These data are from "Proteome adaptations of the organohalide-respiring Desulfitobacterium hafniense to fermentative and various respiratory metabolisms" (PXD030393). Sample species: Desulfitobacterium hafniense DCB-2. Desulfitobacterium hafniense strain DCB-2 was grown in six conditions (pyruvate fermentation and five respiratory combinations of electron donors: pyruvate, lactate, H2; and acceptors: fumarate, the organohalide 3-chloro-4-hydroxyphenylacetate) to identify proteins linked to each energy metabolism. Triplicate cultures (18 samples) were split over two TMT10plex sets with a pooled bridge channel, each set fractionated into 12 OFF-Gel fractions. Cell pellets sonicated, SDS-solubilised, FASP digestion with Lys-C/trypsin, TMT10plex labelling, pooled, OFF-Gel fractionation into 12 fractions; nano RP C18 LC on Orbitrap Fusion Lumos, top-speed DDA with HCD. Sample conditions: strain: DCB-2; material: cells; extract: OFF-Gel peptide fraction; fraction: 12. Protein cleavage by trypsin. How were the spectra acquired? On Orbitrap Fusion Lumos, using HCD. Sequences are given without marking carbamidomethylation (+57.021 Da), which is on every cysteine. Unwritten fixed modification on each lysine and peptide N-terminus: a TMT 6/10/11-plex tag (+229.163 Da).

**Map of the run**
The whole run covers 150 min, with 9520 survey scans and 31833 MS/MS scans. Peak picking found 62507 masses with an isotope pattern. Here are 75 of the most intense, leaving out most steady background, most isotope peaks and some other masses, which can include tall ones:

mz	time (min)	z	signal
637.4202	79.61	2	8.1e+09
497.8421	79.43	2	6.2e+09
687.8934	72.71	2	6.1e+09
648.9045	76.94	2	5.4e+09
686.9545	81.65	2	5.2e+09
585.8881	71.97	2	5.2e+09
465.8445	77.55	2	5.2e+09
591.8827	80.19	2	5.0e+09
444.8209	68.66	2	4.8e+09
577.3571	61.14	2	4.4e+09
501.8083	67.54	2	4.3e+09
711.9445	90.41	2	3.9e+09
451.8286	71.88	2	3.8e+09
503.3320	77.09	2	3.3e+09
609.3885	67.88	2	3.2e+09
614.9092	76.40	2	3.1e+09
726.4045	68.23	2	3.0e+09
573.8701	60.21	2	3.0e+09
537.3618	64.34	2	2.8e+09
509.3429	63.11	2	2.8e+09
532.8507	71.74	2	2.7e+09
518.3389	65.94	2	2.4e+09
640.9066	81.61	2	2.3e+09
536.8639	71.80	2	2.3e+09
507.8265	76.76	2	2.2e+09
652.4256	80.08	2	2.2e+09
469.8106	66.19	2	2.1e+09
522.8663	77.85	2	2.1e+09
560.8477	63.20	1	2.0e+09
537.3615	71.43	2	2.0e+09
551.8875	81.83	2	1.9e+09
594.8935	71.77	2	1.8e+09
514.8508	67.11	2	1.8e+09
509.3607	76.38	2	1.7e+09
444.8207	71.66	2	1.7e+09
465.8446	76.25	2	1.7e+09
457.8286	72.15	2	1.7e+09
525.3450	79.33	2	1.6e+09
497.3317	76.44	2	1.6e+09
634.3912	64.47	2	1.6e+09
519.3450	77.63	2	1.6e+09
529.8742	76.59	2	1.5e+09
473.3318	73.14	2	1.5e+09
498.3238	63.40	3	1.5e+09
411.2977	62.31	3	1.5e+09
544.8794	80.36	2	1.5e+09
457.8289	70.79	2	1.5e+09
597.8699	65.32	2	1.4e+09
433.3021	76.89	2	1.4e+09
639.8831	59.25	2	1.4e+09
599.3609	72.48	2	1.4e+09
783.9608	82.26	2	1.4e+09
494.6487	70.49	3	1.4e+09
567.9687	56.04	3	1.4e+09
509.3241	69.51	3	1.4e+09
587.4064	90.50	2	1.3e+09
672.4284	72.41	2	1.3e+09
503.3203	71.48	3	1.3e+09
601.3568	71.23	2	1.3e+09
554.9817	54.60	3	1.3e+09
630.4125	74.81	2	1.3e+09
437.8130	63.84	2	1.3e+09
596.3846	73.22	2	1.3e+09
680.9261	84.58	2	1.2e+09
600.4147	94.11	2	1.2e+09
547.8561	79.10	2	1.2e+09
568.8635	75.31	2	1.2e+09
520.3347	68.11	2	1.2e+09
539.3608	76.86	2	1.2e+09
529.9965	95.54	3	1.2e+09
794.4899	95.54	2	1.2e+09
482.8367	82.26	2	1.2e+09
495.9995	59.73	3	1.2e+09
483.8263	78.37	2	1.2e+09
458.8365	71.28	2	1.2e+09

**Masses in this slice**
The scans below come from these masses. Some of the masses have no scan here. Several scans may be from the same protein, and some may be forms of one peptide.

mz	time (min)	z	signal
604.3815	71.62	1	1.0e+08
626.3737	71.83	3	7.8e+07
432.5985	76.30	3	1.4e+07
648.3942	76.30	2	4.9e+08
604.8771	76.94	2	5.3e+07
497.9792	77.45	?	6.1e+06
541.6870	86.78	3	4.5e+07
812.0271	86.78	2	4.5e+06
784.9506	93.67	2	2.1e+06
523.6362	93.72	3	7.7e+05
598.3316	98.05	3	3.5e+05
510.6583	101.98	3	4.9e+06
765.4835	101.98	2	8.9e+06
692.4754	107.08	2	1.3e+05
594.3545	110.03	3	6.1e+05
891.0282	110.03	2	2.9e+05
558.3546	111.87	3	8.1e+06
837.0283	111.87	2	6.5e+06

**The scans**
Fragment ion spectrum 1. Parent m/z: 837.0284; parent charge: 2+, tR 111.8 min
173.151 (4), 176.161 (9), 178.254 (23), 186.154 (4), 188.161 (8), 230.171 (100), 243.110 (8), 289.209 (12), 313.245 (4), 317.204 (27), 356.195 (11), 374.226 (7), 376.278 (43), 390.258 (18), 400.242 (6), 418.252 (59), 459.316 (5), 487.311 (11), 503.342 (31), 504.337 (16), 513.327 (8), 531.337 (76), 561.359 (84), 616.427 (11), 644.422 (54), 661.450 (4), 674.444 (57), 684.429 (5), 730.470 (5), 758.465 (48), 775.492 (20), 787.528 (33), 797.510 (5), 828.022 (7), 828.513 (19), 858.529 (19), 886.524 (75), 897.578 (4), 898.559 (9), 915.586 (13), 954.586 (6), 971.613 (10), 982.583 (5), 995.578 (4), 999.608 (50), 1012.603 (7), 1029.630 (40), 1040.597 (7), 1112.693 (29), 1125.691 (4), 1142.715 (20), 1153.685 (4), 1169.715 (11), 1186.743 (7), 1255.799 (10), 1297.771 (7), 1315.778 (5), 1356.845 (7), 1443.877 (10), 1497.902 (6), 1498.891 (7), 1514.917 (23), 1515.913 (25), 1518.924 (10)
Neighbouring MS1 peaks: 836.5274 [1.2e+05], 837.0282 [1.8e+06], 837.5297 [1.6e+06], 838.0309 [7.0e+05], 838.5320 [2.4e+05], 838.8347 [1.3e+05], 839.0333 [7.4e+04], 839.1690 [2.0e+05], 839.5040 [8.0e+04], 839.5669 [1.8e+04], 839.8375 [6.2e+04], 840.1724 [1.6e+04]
Assignment: STLLNQLLGQK (99%)
Peak assignments:
173.151 4 unassigned
176.161 9 unassigned
178.254 23 unassigned
186.154 4 unassigned
188.161 8 unassigned
230.171 100 tag ion
243.110 8 int NQ
289.209 12 a1
313.245 4 unassigned
317.204 27 b1
356.195 11 int LNQ
374.226 7 unassigned
376.278 43 y1
390.258 18 a2
400.242 6 b2-H2O
418.252 59 b2
459.316 5 unassigned
487.311 11 y2-NH3
503.342 31 a3
504.337 16 y2
513.327 8 b3-H2O
531.337 76 b3
561.359 84 y3
616.427 11 a4
644.422 54 b4
661.450 4 unassigned
674.444 57 y4
684.429 5 unassigned
730.470 5 a5
758.465 48 b5
775.492 20 unassigned
787.528 33 y5
797.510 5 unassigned
828.022 7 p-H2O^2
828.513 19 p-NH3^2
858.529 19 a6
886.524 75 b6
897.578 4 unassigned
898.559 9 y6-NH3
915.586 13 y6
954.586 6 unassigned
971.613 10 a7
982.583 5 b7-NH3
995.578 4 unassigned
999.608 50 b7
1012.603 7 y7-NH3
1029.630 40 y7
1040.597 7 unassigned
1112.693 29 b8
1125.691 4 y8-NH3
1142.715 20 y8
1153.685 4 unassigned
1169.715 11 b9
1186.743 7 unassigned
1255.799 10 y9
1297.771 7 b10
1315.778 5 unassigned
1356.845 7 y10
1443.877 10 unassigned
1497.902 6 unassigned
1498.891 7 unassigned
1514.917 23 unassigned
1515.913 25 unassigned
1518.924 10 unassigned

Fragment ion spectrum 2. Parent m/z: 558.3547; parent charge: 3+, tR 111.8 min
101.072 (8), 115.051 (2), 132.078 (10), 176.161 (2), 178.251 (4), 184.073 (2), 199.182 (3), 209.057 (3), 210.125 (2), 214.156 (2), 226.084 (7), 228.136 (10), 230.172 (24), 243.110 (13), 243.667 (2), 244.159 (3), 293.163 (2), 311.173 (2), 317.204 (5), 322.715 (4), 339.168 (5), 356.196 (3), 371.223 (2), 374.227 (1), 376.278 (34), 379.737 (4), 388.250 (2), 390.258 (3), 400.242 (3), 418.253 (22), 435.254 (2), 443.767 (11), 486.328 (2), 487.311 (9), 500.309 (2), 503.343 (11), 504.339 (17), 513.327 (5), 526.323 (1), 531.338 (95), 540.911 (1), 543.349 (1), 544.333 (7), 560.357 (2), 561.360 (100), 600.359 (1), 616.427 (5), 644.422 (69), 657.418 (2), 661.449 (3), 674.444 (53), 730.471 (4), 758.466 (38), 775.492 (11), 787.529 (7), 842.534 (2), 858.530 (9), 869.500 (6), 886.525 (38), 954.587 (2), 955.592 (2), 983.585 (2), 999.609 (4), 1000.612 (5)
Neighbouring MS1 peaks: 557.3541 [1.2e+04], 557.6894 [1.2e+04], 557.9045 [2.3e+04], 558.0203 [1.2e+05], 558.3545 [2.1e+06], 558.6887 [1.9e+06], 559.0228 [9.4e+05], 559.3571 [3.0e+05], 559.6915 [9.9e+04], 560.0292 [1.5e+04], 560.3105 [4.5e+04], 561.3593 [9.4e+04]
Same neutral mass as scan 1, at another charge and at about the same time. The peaks in common include scan 1's b5, b6, b7, y1, y2, y3, y4 and y5.
Assignment: STLLNQLLGQK (99%)
Peak assignments:
101.072 8 imm Q
115.051 2 unassigned
132.078 10 unassigned
176.161 2 unassigned
178.251 4 unassigned
184.073 2 unassigned
199.182 3 unassigned
209.057 3 unassigned
210.125 2 unassigned
214.156 2 unassigned
226.084 7 unassigned
228.136 10 int LN
230.172 24 tag ion
243.110 13 int NQ
243.667 2 unassigned
244.159 3 y2-NH3^2
293.163 2 unassigned
311.173 2 unassigned
317.204 5 b1
322.715 4 unassigned
339.168 5 unassigned
356.196 3 int LNQ
371.223 2 unassigned
374.227 1 unassigned
376.278 34 y1
379.737 4 unassigned
388.250 2 unassigned
390.258 3 a2
400.242 3 b2-H2O
418.253 22 b2
435.254 2 unassigned
443.767 11 unassigned
486.328 2 y2-H2O
487.311 9 y2-NH3
500.309 2 unassigned
503.343 11 a3
504.339 17 y2
513.327 5 b3-H2O
526.323 1 unassigned
531.338 95 b3
540.911 1 unassigned
543.349 1 y3-H2O
544.333 7 y3-NH3
560.357 2 unassigned
561.360 100 y3
600.359 1 unassigned
616.427 5 a4
644.422 69 b4
657.418 2 y4-NH3
661.449 3 unassigned
674.444 53 y4
730.471 4 a5
758.466 38 b5
775.492 11 unassigned
787.529 7 y5
842.534 2 unassigned
858.530 9 a6
869.500 6 b6-NH3
886.525 38 b6
954.587 2 unassigned
955.592 2 unassigned
983.585 2 unassigned
999.609 4 b7
1000.612 5 b7 isotope

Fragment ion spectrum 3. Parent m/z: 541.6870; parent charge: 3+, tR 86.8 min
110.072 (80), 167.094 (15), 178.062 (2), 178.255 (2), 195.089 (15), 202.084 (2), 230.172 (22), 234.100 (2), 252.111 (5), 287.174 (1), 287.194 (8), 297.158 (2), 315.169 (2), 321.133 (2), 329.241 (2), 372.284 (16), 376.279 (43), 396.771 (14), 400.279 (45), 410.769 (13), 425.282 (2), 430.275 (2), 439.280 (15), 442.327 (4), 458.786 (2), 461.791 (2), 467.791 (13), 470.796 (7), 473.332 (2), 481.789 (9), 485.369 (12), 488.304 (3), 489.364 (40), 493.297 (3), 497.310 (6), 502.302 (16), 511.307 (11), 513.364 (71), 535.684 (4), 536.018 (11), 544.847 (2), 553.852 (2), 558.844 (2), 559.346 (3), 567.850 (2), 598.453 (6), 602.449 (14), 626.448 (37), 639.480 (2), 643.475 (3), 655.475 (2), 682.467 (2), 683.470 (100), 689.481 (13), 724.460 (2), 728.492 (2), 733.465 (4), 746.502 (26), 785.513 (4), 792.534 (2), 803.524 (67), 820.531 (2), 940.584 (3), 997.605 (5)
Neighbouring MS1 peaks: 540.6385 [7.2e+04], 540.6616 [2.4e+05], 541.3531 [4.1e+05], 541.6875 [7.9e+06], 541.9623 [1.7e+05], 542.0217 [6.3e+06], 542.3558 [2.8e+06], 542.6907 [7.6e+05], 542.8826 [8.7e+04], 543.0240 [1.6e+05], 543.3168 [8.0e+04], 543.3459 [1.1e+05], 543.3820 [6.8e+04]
Assignment: GIIIGHGGSLLK (99%)
Peak assignments:
110.072 80 imm H
167.094 15 int GH-CO
178.062 2 unassigned
178.255 2 unassigned
195.089 15 int GH
202.084 2 int GGS
230.172 22 tag ion
234.100 2 unassigned
252.111 5 int GHG
287.174 1 unassigned
287.194 8 b1
297.158 2 unassigned
315.169 2 int GGSL
321.133 2 unassigned
329.241 2 unassigned
372.284 16 a2
376.279 43 y1
396.771 14 unassigned
400.279 45 b2
410.769 13 b6^2
425.282 2 unassigned
430.275 2 b7-H2O^2
439.280 15 b7^2
442.327 4 unassigned
458.786 2 b8-H2O^2
461.791 2 y7-H2O^2
467.791 13 b8^2
470.796 7 y7^2
473.332 2 unassigned
481.789 9 unassigned
485.369 12 a3
488.304 3 unassigned
489.364 40 y2
493.297 3 unassigned
497.310 6 unassigned
502.302 16 b9-H2O^2
511.307 11 b9^2
513.364 71 b3
535.684 4 p-H2O^3
536.018 11 unassigned
544.847 2 unassigned
553.852 2 unassigned
558.844 2 b10-H2O^2
559.346 3 b10-H2O^2 isotope
567.850 2 b10^2
598.453 6 a4
602.449 14 y3
626.448 37 b4
639.480 2 unassigned
643.475 3 unassigned
655.475 2 a5
682.467 2 unassigned
683.470 100 b5
689.481 13 y4
724.460 2 unassigned
728.492 2 y5-H2O
733.465 4 unassigned
746.502 26 y5
785.513 4 y6-H2O
792.534 2 a6
803.524 67 y6
820.531 2 b6
940.584 3 y7
997.605 5 y8

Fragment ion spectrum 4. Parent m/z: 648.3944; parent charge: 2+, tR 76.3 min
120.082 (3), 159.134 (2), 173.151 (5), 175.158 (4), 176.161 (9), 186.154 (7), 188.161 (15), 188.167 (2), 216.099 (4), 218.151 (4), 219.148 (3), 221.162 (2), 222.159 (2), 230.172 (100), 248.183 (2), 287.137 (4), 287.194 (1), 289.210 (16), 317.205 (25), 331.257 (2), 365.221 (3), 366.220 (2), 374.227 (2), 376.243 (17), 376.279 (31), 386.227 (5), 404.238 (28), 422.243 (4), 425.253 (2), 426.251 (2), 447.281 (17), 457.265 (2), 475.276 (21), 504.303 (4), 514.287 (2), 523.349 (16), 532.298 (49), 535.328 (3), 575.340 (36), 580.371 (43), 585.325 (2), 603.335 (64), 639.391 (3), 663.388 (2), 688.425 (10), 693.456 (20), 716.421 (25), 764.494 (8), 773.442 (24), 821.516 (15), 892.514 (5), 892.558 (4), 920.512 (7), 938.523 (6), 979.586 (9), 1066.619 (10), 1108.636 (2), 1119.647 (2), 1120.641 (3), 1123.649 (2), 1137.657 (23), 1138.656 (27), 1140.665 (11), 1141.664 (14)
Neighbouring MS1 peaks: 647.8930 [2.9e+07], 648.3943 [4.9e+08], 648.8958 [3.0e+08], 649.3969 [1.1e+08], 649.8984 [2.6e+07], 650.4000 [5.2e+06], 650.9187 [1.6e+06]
Assignment: SSAGALGFK (99%)
Peak assignments:
120.082 3 imm F
159.134 2 unassigned
173.151 5 unassigned
175.158 4 unassigned
176.161 9 unassigned
186.154 7 unassigned
188.161 15 unassigned
188.167 2 unassigned
216.099 4 int SAG
218.151 4 unassigned
219.148 3 unassigned
221.162 2 unassigned
222.159 2 unassigned
230.172 100 tag ion
248.183 2 unassigned
287.137 4 int SAGA
287.194 1 unassigned
289.210 16 a1
317.205 25 b1
331.257 2 unassigned
365.221 3 unassigned
366.220 2 unassigned
374.227 2 unassigned
376.243 17 a2
376.279 31 y1
386.227 5 b2-H2O
404.238 28 b2
422.243 4 unassigned
425.253 2 unassigned
426.251 2 unassigned
447.281 17 a3
457.265 2 b3-H2O
475.276 21 b3
504.303 4 a4
514.287 2 b4-H2O
523.349 16 y2
532.298 49 b4
535.328 3 unassigned
575.340 36 a5
580.371 43 y3
585.325 2 b5-H2O
603.335 64 b5
639.391 3 p-H2O^2
663.388 2 unassigned
688.425 10 a6
693.456 20 y4
716.421 25 b6
764.494 8 y5
773.442 24 b7
821.516 15 y6
892.514 5 a8
892.558 4 y7
920.512 7 b8
938.523 6 unassigned
979.586 9 y8
1066.619 10 unassigned
1108.636 2 unassigned
1119.647 2 unassigned
1120.641 3 unassigned
1123.649 2 unassigned
1137.657 23 unassigned
1138.656 27 unassigned
1140.665 11 unassigned
1141.664 14 unassigned

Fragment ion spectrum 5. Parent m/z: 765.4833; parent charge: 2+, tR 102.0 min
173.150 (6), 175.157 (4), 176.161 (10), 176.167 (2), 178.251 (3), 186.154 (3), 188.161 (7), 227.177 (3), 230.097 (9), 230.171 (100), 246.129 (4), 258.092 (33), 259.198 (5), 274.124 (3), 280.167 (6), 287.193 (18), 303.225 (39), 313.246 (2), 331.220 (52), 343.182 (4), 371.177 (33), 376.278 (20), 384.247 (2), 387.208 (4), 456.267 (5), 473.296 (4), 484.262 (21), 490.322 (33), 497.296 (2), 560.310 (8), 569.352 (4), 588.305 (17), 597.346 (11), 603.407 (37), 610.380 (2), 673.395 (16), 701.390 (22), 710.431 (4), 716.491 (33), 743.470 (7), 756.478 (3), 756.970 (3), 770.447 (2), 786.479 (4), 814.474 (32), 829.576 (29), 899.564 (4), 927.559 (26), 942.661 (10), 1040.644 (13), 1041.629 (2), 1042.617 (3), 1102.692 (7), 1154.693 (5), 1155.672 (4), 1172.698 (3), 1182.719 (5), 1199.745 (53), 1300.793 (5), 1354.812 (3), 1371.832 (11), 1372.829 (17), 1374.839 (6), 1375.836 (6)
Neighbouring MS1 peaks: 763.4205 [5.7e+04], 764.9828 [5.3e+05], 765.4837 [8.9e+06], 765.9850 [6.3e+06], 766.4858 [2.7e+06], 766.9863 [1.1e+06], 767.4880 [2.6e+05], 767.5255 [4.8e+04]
Assignment: TPCILLLNK (99%)
Peak assignments:
173.150 6 unassigned
175.157 4 unassigned
176.161 10 unassigned
176.167 2 unassigned
178.251 3 unassigned
186.154 3 unassigned
188.161 7 unassigned
227.177 3 int IL
230.097 9 int PC-CO
230.171 100 tag ion
246.129 4 int CI-CO
258.092 33 int PC
259.198 5 unassigned
274.124 3 int CI
280.167 6 unassigned
287.193 18 unassigned
303.225 39 a1
313.246 2 unassigned
331.220 52 b1
343.182 4 unassigned
371.177 33 int PCI
376.278 20 y1
384.247 2 unassigned
387.208 4 int CIL
456.267 5 unassigned
473.296 4 y2-NH3
484.262 21 int PCIL
490.322 33 y2
497.296 2 unassigned
560.310 8 a3
569.352 4 unassigned
588.305 17 b3
597.346 11 int PCILL
603.407 37 y3
610.380 2 unassigned
673.395 16 a4
701.390 22 b4
710.431 4 int PCILLL
716.491 33 y4
743.470 7 unassigned
756.478 3 p-H2O^2
756.970 3 p-NH3^2
770.447 2 unassigned
786.479 4 a5
814.474 32 b5
829.576 29 y5
899.564 4 a6
927.559 26 b6
942.661 10 y6
1040.644 13 b7
1041.629 2 unassigned
1042.617 3 unassigned
1102.692 7 y7
1154.693 5 b8
1155.672 4 unassigned
1172.698 3 unassigned
1182.719 5 y8-NH3
1199.745 53 y8
1300.793 5 unassigned
1354.812 3 unassigned
1371.832 11 unassigned
1372.829 17 unassigned
1374.839 6 unassigned
1375.836 6 unassigned

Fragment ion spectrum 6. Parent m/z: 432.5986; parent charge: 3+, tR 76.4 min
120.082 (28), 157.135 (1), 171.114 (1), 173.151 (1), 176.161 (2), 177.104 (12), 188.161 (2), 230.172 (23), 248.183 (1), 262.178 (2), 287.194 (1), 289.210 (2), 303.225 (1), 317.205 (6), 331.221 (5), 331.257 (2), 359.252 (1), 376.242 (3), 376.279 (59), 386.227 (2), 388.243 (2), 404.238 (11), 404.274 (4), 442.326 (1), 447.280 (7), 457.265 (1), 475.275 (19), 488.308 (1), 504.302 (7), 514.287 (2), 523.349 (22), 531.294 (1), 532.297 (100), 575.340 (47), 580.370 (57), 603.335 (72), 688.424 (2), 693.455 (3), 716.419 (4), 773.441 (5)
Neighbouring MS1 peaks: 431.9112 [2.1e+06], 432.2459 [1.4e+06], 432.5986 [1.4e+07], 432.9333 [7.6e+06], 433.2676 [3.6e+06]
Same neutral mass as scan 4, at another charge and at about the same time. Recurring here: that scan's b4, b5, b6, b7, y1, y2, y3 and y4.
Assignment: SSAGALGFK (99%)
Peak assignments:
120.082 28 imm F
157.135 1 unassigned
171.114 1 int LG
173.151 1 unassigned
176.161 2 unassigned
177.104 12 unassigned
188.161 2 unassigned
230.172 23 tag ion
248.183 1 unassigned
262.178 2 y2^2
287.194 1 unassigned
289.210 2 a1
303.225 1 unassigned
317.205 6 b1
331.221 5 unassigned
331.257 2 unassigned
359.252 1 y1-NH3
376.242 3 a2
376.279 59 y1
386.227 2 b2-H2O
388.243 2 unassigned
404.238 11 b2
404.274 4 unassigned
442.326 1 unassigned
447.280 7 a3
457.265 1 b3-H2O
475.275 19 b3
488.308 1 unassigned
504.302 7 a4
514.287 2 b4-H2O
523.349 22 y2
531.294 1 unassigned
532.297 100 b4
575.340 47 a5
580.370 57 y3
603.335 72 b5
688.424 2 a6
693.455 3 y4
716.419 4 b6
773.441 5 b7

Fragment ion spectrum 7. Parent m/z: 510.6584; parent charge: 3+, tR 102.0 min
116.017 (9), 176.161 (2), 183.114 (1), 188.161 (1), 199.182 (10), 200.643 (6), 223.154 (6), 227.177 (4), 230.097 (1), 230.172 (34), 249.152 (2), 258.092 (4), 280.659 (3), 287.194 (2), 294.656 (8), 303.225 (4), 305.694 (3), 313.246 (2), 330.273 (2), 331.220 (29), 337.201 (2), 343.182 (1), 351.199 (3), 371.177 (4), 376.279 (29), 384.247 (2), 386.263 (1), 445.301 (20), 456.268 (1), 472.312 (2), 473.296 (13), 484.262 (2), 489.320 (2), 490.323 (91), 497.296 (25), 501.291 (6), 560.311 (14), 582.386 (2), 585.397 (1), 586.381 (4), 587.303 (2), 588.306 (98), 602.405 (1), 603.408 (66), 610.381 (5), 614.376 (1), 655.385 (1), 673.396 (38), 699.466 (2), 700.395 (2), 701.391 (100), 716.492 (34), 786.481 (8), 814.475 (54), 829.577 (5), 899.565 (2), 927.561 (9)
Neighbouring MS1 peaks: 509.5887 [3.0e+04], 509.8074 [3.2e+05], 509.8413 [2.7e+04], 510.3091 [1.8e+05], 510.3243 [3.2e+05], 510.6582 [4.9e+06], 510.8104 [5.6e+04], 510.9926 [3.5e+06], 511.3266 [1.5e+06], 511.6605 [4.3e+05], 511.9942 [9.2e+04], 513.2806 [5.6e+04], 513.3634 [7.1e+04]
Same neutral mass as scan 5, at another charge and at about the same time. Recurring here: scan 5's b4, b5, b6, y1, y2, y3, y4 and y5.
Assignment: TPCILLLNK (99%)
Peak assignments:
116.017 9 unassigned
176.161 2 unassigned
183.114 1 unassigned
188.161 1 unassigned
199.182 10 int IL-CO
200.643 6 unassigned
223.154 6 unassigned
227.177 4 int IL
230.097 1 int PC-CO
230.172 34 tag ion
249.152 2 unassigned
258.092 4 int PC
280.659 3 unassigned
287.194 2 unassigned
294.656 8 unassigned
303.225 4 a1
305.694 3 unassigned
313.246 2 unassigned
330.273 2 unassigned
331.220 29 b1
337.201 2 unassigned
343.182 1 unassigned
351.199 3 unassigned
371.177 4 int PCI
376.279 29 y1
384.247 2 unassigned
386.263 1 unassigned
445.301 20 unassigned
456.268 1 unassigned
472.312 2 y2-H2O
473.296 13 y2-NH3
484.262 2 int PCIL
489.320 2 unassigned
490.323 91 y2
497.296 25 unassigned
501.291 6 unassigned
560.311 14 a3
582.386 2 unassigned
585.397 1 y3-H2O
586.381 4 y3-NH3
587.303 2 unassigned
588.306 98 b3
602.405 1 unassigned
603.408 66 y3
610.381 5 unassigned
614.376 1 unassigned
655.385 1 unassigned
673.396 38 a4
699.466 2 y4-NH3
700.395 2 unassigned
701.391 100 b4
716.492 34 y4
786.481 8 a5
814.475 54 b5
829.577 5 y5
899.565 2 a6
927.561 9 b6

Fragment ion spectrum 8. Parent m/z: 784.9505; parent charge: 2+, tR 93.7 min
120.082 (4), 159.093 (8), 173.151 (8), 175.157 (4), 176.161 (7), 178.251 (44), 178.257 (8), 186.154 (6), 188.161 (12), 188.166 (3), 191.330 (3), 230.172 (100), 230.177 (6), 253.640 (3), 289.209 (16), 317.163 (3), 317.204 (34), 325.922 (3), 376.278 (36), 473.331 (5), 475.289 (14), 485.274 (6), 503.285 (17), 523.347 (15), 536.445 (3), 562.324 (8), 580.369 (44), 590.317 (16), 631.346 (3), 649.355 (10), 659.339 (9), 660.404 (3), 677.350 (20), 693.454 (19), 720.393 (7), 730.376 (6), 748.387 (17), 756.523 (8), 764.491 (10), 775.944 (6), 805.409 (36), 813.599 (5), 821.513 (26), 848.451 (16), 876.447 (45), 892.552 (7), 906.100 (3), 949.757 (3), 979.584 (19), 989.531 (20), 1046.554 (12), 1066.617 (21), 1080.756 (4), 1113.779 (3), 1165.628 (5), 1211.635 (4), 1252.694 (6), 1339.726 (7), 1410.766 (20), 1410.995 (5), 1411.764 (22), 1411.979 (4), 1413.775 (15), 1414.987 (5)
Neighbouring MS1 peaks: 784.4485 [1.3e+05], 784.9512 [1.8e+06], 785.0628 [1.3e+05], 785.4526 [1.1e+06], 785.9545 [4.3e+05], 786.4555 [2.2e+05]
Against scan 4, the neutral mass is about 273.11 Da heavier. The peaks in common include scan 4's y1, y2, y3, y4, y5, y6, y7 and y8. Moved by the same mass: scan 4's b2 to 677.350 (b4 here), b3 to 748.387 (b5 here), b4 to 805.409 (b6 here), b5 to 876.447 (b7 here), b6 to 989.531 (b8 here).
Assignment: SWSSAGALGFK (99%)
Peak assignments:
120.082 4 imm F
159.093 8 imm W
173.151 8 unassigned
175.157 4 unassigned
176.161 7 unassigned
178.251 44 unassigned
178.257 8 unassigned
186.154 6 unassigned
188.161 12 unassigned
188.166 3 unassigned
191.330 3 unassigned
230.172 100 tag ion
230.177 6 unassigned
253.640 3 unassigned
289.209 16 a1
317.163 3 unassigned
317.204 34 b1
325.922 3 unassigned
376.278 36 y1
473.331 5 unassigned
475.289 14 a2
485.274 6 b2-H2O
503.285 17 b2
523.347 15 y2
536.445 3 unassigned
562.324 8 a3
580.369 44 y3
590.317 16 b3
631.346 3 unassigned
649.355 10 a4
659.339 9 b4-H2O
660.404 3 unassigned
677.350 20 b4
693.454 19 y4
720.393 7 a5
730.376 6 b5-H2O
748.387 17 b5
756.523 8 unassigned
764.491 10 y5
775.944 6 p-H2O^2
805.409 36 b6
813.599 5 unassigned
821.513 26 y6
848.451 16 a7
876.447 45 b7
892.552 7 y7
906.100 3 unassigned
949.757 3 unassigned
979.584 19 y8
989.531 20 b8
1046.554 12 b9
1066.617 21 y9
1080.756 4 unassigned
1113.779 3 unassigned
1165.628 5 unassigned
1211.635 4 unassigned
1252.694 6 y10
1339.726 7 unassigned
1410.766 20 unassigned
1410.995 5 unassigned
1411.764 22 unassigned
1411.979 4 unassigned
1413.775 15 unassigned
1414.987 5 unassigned

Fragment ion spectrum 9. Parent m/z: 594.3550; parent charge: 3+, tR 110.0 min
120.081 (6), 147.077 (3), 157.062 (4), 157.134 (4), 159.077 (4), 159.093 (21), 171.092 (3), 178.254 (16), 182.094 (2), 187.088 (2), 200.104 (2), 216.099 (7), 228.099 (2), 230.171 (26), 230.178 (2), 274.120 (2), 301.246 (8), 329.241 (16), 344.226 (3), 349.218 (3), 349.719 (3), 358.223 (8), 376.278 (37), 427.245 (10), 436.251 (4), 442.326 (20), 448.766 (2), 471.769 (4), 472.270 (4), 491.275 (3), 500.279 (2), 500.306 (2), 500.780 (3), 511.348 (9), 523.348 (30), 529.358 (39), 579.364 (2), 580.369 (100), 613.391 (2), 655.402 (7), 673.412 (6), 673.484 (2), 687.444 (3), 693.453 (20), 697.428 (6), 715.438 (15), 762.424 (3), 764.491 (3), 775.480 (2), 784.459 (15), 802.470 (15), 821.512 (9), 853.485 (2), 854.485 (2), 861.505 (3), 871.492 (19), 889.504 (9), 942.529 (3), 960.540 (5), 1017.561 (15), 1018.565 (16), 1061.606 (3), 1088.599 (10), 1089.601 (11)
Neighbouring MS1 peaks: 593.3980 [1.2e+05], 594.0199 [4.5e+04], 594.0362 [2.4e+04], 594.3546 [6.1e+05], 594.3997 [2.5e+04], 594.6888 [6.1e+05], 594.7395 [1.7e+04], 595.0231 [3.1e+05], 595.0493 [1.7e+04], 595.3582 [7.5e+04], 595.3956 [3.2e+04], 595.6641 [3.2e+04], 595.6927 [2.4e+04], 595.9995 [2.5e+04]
Relative to scan 8, this peptide measures about 212.16 Da heavier. The peaks in common include that scan's y1, y2, y3, y4, y5 and y6. Shifted by that mass: scan 8's b1 to 529.358 (b3 here), b2 to 715.438 (b4 here), b3 to 802.470 (b5 here), b4 to 889.504 (b6 here), b5 to 960.540 (b7 here).
Assignment: VISWSSAGALGFK (99%)
Peak assignments:
120.081 6 imm F
147.077 3 unassigned
157.062 4 unassigned
157.134 4 unassigned
159.077 4 int SA
159.093 21 imm W
171.092 3 unassigned
178.254 16 unassigned
182.094 2 unassigned
187.088 2 unassigned
200.104 2 int AGA
216.099 7 int SAG
228.099 2 unassigned
230.171 26 tag ion
230.178 2 unassigned
274.120 2 int SW
301.246 8 a1
329.241 16 b1
344.226 3 unassigned
349.218 3 unassigned
349.719 3 unassigned
358.223 8 unassigned
376.278 37 y1
427.245 10 unassigned
436.251 4 unassigned
442.326 20 b2
448.766 2 unassigned
471.769 4 unassigned
472.270 4 unassigned
491.275 3 unassigned
500.279 2 unassigned
500.306 2 unassigned
500.780 3 unassigned
511.348 9 b3-H2O
523.348 30 y2
529.358 39 b3
579.364 2 unassigned
580.369 100 y3
613.391 2 unassigned
655.402 7 unassigned
673.412 6 unassigned
673.484 2 unassigned
687.444 3 a4
693.453 20 y4
697.428 6 b4-H2O
715.438 15 b4
762.424 3 unassigned
764.491 3 y5
775.480 2 unassigned
784.459 15 b5-H2O
802.470 15 b5
821.512 9 y6
853.485 2 unassigned
854.485 2 unassigned
861.505 3 a6
871.492 19 b6-H2O
889.504 9 b6
942.529 3 b7-H2O
960.540 5 b7
1017.561 15 b8
1018.565 16 b8 isotope
1061.606 3 unassigned
1088.599 10 b9
1089.601 11 b9 isotope

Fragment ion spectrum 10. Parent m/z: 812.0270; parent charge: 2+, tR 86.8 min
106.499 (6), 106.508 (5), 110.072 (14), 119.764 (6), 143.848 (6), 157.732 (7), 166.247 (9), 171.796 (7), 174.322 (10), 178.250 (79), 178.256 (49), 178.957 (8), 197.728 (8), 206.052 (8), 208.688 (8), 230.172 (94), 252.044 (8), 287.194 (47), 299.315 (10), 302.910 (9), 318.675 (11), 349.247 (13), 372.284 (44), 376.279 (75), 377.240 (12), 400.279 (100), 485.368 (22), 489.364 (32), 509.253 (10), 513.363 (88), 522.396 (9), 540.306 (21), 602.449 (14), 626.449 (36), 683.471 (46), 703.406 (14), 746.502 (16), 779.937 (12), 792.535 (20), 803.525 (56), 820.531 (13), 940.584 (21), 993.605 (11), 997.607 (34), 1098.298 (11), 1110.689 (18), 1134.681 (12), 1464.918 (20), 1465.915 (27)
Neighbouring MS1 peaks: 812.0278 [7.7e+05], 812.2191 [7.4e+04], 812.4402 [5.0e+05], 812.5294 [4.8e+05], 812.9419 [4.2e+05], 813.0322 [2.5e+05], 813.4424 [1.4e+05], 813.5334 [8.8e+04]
The same neutral mass as scan 3, at another charge and at about the same time. The peaks in common include scan 3's b6, y1, y2, y3, y5, y6, y7 and y8.
Assignment: GIIIGHGGSLLK (99%)
Peak assignments:
106.499 6 unassigned
106.508 5 unassigned
110.072 14 imm H
119.764 6 unassigned
143.848 6 unassigned
157.732 7 unassigned
166.247 9 unassigned
171.796 7 unassigned
174.322 10 unassigned
178.250 79 unassigned
178.256 49 unassigned
178.957 8 unassigned
197.728 8 unassigned
206.052 8 unassigned
208.688 8 unassigned
230.172 94 tag ion
252.044 8 unassigned
287.194 47 b1
299.315 10 unassigned
302.910 9 unassigned
318.675 11 unassigned
349.247 13 unassigned
372.284 44 a2
376.279 75 y1
377.240 12 unassigned
400.279 100 b2
485.368 22 a3
489.364 32 y2
509.253 10 unassigned
513.363 88 b3
522.396 9 unassigned
540.306 21 unassigned
602.449 14 y3
626.449 36 b4
683.471 46 b5
703.406 14 unassigned
746.502 16 y5
779.937 12 unassigned
792.535 20 a6
803.525 56 y6
820.531 13 b6
940.584 21 y7
993.605 11 unassigned
997.607 34 y8
1098.298 11 unassigned
1110.689 18 y9
1134.681 12 unassigned
1464.918 20 unassigned
1465.915 27 unassigned

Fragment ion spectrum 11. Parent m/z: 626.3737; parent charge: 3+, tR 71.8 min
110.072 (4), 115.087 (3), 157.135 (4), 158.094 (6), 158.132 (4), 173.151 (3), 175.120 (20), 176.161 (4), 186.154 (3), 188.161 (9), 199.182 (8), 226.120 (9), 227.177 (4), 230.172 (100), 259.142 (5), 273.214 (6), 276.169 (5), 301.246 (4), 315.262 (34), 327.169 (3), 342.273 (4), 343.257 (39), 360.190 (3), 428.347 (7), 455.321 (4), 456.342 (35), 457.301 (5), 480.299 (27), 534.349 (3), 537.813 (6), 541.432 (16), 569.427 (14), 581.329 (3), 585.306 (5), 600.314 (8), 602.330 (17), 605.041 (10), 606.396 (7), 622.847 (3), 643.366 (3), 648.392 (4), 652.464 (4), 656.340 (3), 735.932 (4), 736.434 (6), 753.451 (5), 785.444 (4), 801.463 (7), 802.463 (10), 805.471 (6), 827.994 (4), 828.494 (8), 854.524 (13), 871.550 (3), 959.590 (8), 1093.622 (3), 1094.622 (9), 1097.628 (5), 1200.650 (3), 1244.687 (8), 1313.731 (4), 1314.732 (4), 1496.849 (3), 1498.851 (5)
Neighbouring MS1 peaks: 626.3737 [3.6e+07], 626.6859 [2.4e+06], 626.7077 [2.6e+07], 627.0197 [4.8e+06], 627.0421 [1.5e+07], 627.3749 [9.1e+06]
Assignment: ILIM(ox)SDKPQTTR (99%)
Peak assignments:
110.072 4 unassigned
115.087 3 unassigned
157.135 4 unassigned
158.094 6 y1-NH3
158.132 4 unassigned
173.151 3 unassigned
175.120 20 y1
176.161 4 unassigned
186.154 3 unassigned
188.161 9 unassigned
199.182 8 int LI-CO
226.120 9 int PQ
227.177 4 int LI
230.172 100 tag ion
259.142 5 y2-NH3
273.214 6 unassigned
276.169 5 y2
301.246 4 unassigned
315.262 34 a1
327.169 3 int PQT
342.273 4 unassigned
343.257 39 b1
360.190 3 y3-NH3
428.347 7 a2
455.321 4 int KP
456.342 35 b2
457.301 5 unassigned
480.299 27 y6^2
534.349 3 unassigned
537.813 6 y7^2
541.432 16 a3
569.427 14 b3
581.329 3 y8^2
585.306 5 y5-NH3
600.314 8 unassigned
602.330 17 y5
605.041 10 p-CH4SO^3
606.396 7 unassigned
622.847 3 unassigned
643.366 3 unassigned
648.392 4 unassigned
652.464 4 b4-CH4SO
656.340 3 unassigned
735.932 4 unassigned
736.434 6 unassigned
753.451 5 unassigned
785.444 4 unassigned
801.463 7 unassigned
802.463 10 unassigned
805.471 6 unassigned
827.994 4 unassigned
828.494 8 unassigned
854.524 13 b6-CH4SO
871.550 3 unassigned
959.590 8 y6
1093.622 3 unassigned
1094.622 9 unassigned
1097.628 5 unassigned
1200.650 3 unassigned
1244.687 8 y9-CH4SO
1313.731 4 unassigned
1314.732 4 unassigned
1496.849 3 unassigned
1498.851 5 unassigned

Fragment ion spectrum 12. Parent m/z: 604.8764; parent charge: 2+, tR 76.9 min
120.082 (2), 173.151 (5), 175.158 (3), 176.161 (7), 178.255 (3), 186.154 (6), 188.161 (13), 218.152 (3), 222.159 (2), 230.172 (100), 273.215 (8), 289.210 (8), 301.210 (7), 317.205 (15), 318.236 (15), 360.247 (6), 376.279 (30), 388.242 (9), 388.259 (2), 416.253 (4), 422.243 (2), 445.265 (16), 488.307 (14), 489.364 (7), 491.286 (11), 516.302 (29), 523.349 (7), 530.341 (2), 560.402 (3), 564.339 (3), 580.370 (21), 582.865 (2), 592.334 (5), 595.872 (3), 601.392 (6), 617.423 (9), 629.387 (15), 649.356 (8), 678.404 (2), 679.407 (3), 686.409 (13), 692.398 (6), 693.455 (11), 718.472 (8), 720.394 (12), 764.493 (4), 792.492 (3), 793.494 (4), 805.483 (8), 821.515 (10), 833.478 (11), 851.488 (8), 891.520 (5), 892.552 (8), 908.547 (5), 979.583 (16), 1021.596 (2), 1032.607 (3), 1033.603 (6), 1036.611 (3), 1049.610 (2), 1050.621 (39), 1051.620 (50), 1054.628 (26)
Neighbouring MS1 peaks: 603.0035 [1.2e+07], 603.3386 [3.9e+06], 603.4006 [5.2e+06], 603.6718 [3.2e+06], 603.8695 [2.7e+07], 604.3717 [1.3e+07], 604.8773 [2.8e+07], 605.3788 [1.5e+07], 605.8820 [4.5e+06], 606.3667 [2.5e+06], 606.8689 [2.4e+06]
Against scan 6, the neutral mass is about 87.04 Da lighter. Shared peaks include that scan's b1, y1, y2, y3 and y4. Shifted by that mass: scan 6's b3 to 388.242 (b2 here), b4 to 445.265 (b3 here), b5 to 516.302 (b4 here), b6 to 629.387 (b5 here), b7 to 686.409 (b6 here).
Assignment: SAGALGFK (99%)
Peak assignments:
120.082 2 imm F
173.151 5 unassigned
175.158 3 unassigned
176.161 7 unassigned
178.255 3 unassigned
186.154 6 unassigned
188.161 13 unassigned
218.152 3 unassigned
222.159 2 unassigned
230.172 100 tag ion
273.215 8 unassigned
289.210 8 a1
301.210 7 unassigned
317.205 15 b1
318.236 15 unassigned
360.247 6 a2
376.279 30 y1
388.242 9 b2
388.259 2 unassigned
416.253 4 unassigned
422.243 2 unassigned
445.265 16 b3
488.307 14 a4
489.364 7 unassigned
491.286 11 unassigned
516.302 29 b4
523.349 7 y2
530.341 2 unassigned
560.402 3 unassigned
564.339 3 unassigned
580.370 21 y3
582.865 2 unassigned
592.334 5 unassigned
595.872 3 p-H2O^2
601.392 6 a5
617.423 9 unassigned
629.387 15 b5
649.356 8 unassigned
678.404 2 unassigned
679.407 3 unassigned
686.409 13 b6
692.398 6 unassigned
693.455 11 y4
718.472 8 unassigned
720.394 12 unassigned
764.493 4 y5
792.492 3 unassigned
793.494 4 unassigned
805.483 8 a7
821.515 10 y6
833.478 11 b7
851.488 8 unassigned
891.520 5 unassigned
892.552 8 y7
908.547 5 unassigned
979.583 16 unassigned
1021.596 2 unassigned
1032.607 3 unassigned
1033.603 6 unassigned
1036.611 3 unassigned
1049.610 2 unassigned
1050.621 39 unassigned
1051.620 50 unassigned
1054.628 26 unassigned

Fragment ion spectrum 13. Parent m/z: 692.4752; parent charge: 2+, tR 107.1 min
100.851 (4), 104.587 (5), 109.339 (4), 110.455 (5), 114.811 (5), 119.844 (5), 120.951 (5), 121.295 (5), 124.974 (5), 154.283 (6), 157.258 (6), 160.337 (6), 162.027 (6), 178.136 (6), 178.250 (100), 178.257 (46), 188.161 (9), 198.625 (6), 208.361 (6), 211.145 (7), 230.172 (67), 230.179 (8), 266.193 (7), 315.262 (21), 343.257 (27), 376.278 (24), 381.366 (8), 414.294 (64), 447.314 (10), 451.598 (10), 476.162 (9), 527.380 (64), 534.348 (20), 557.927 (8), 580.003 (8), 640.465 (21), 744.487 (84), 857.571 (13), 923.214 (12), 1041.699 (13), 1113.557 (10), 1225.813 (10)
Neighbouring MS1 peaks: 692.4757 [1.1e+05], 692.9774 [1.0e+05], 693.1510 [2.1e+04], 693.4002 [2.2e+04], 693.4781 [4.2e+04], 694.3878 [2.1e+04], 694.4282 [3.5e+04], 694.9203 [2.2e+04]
Assignment: LAILPISAK (99%)
Peak assignments:
100.851 4 unassigned
104.587 5 unassigned
109.339 4 unassigned
110.455 5 unassigned
114.811 5 unassigned
119.844 5 unassigned
120.951 5 unassigned
121.295 5 unassigned
124.974 5 unassigned
154.283 6 unassigned
157.258 6 unassigned
160.337 6 unassigned
162.027 6 unassigned
178.136 6 unassigned
178.250 100 unassigned
178.257 46 unassigned
188.161 9 unassigned
198.625 6 unassigned
208.361 6 unassigned
211.145 7 int LP
230.172 67 tag ion
230.179 8 unassigned
266.193 7 unassigned
315.262 21 a1
343.257 27 b1
376.278 24 y1
381.366 8 unassigned
414.294 64 b2
447.314 10 y2
451.598 10 unassigned
476.162 9 unassigned
527.380 64 b3
534.348 20 y3
557.927 8 unassigned
580.003 8 unassigned
640.465 21 b4
744.487 84 y5
857.571 13 y6
923.214 12 unassigned
1041.699 13 y8
1113.557 10 unassigned
1225.813 10 unassigned

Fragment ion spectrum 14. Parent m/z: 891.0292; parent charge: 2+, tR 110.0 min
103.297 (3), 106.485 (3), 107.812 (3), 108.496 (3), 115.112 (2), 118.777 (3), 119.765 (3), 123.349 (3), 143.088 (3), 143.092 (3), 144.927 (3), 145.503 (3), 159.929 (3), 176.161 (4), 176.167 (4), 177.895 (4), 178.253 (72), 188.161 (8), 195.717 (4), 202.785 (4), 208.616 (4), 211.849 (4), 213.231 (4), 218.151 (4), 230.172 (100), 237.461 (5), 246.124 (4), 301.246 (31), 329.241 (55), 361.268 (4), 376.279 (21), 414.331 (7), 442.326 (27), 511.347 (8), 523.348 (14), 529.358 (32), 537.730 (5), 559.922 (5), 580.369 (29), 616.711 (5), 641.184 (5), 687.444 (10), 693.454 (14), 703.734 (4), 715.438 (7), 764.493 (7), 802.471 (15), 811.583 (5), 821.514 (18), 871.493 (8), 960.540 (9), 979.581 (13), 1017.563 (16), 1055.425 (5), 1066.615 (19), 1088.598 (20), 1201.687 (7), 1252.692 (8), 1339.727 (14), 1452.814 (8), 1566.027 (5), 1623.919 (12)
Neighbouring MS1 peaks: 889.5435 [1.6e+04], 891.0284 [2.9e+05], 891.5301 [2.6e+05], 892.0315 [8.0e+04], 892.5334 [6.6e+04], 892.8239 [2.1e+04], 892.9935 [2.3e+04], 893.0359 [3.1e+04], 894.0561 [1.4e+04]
Same neutral mass as scan 9, at another charge and at about the same time. The peaks in common include scan 9's b8, b9, y1, y2, y3, y4, y5 and y6.
Assignment: VISWSSAGALGFK (99%)
Peak assignments:
103.297 3 unassigned
106.485 3 unassigned
107.812 3 unassigned
108.496 3 unassigned
115.112 2 unassigned
118.777 3 unassigned
119.765 3 unassigned
123.349 3 unassigned
143.088 3 unassigned
143.092 3 unassigned
144.927 3 unassigned
145.503 3 unassigned
159.929 3 unassigned
176.161 4 unassigned
176.167 4 unassigned
177.895 4 unassigned
178.253 72 unassigned
188.161 8 unassigned
195.717 4 unassigned
202.785 4 unassigned
208.616 4 unassigned
211.849 4 unassigned
213.231 4 unassigned
218.151 4 unassigned
230.172 100 tag ion
237.461 5 unassigned
246.124 4 unassigned
301.246 31 a1
329.241 55 b1
361.268 4 unassigned
376.279 21 y1
414.331 7 a2
442.326 27 b2
511.347 8 b3-H2O
523.348 14 y2
529.358 32 b3
537.730 5 unassigned
559.922 5 unassigned
580.369 29 y3
616.711 5 unassigned
641.184 5 unassigned
687.444 10 a4
693.454 14 y4
703.734 4 unassigned
715.438 7 b4
764.493 7 y5
802.471 15 b5
811.583 5 unassigned
821.514 18 y6
871.493 8 b6-H2O
960.540 9 b7
979.581 13 y8
1017.563 16 b8
1055.425 5 unassigned
1066.615 19 y9
1088.598 20 b9
1201.687 7 b10
1252.692 8 y10
1339.727 14 y11
1452.814 8 y12
1566.027 5 unassigned
1623.919 12 unassigned

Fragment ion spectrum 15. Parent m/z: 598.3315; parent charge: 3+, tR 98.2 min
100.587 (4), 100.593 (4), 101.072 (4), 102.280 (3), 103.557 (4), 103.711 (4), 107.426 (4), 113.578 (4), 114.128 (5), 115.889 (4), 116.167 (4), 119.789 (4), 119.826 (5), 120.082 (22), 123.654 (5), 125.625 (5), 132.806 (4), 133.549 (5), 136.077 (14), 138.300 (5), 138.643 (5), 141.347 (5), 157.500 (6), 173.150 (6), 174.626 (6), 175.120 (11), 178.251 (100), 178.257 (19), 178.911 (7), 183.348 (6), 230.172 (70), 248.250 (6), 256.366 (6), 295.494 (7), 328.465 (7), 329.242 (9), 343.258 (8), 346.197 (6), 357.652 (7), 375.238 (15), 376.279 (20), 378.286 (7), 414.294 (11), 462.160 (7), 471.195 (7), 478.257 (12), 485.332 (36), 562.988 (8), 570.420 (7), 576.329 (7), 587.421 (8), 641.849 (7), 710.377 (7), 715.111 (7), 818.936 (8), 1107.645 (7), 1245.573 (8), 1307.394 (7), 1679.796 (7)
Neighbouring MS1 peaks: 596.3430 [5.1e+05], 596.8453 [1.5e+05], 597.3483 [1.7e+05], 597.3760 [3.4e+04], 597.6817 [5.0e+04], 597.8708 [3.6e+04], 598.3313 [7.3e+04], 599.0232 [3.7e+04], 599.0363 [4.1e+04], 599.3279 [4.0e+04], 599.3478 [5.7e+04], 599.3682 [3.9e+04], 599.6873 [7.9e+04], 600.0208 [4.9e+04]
Assignment: not identified

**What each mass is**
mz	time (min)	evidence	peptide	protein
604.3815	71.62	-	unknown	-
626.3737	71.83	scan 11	ILIM(ox)SDKPQTTR	era
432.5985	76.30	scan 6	SSAGALGFK	rpsK
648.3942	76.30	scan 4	SSAGALGFK	rpsK
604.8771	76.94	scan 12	SAGALGFK	rpsK
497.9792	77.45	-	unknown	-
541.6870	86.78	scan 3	GIIIGHGGSLLK	era
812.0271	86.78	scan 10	GIIIGHGGSLLK	era
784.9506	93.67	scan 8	SWSSAGALGFK	rpsK
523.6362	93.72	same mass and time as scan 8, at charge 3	SWSSAGALGFK	rpsK
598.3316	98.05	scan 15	unknown	-
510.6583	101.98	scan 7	TPCILLLNK	era
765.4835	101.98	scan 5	TPCILLLNK	era
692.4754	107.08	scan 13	LAILPISAK	era
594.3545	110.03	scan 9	VISWSSAGALGFK	rpsK
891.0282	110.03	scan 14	VISWSSAGALGFK	rpsK
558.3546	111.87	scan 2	STLLNQLLGQK	era
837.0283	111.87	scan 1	STLLNQLLGQK	era

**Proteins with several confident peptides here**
- Scans 1, 2, 3, 5, 7, 10, 11 and 13: 5 peptides of GTPase Era (era, B8FUL0). These scans cover residues 26-48, 121-129, 152-160 and 246-257 of its 303 residues.
- Scans 4, 6, 8, 9, 12 and 14: 4 peptides of Small ribosomal subunit protein uS11 (rpsK, B8G1Z2). These scans cover residues 41-53 of its 129 residues.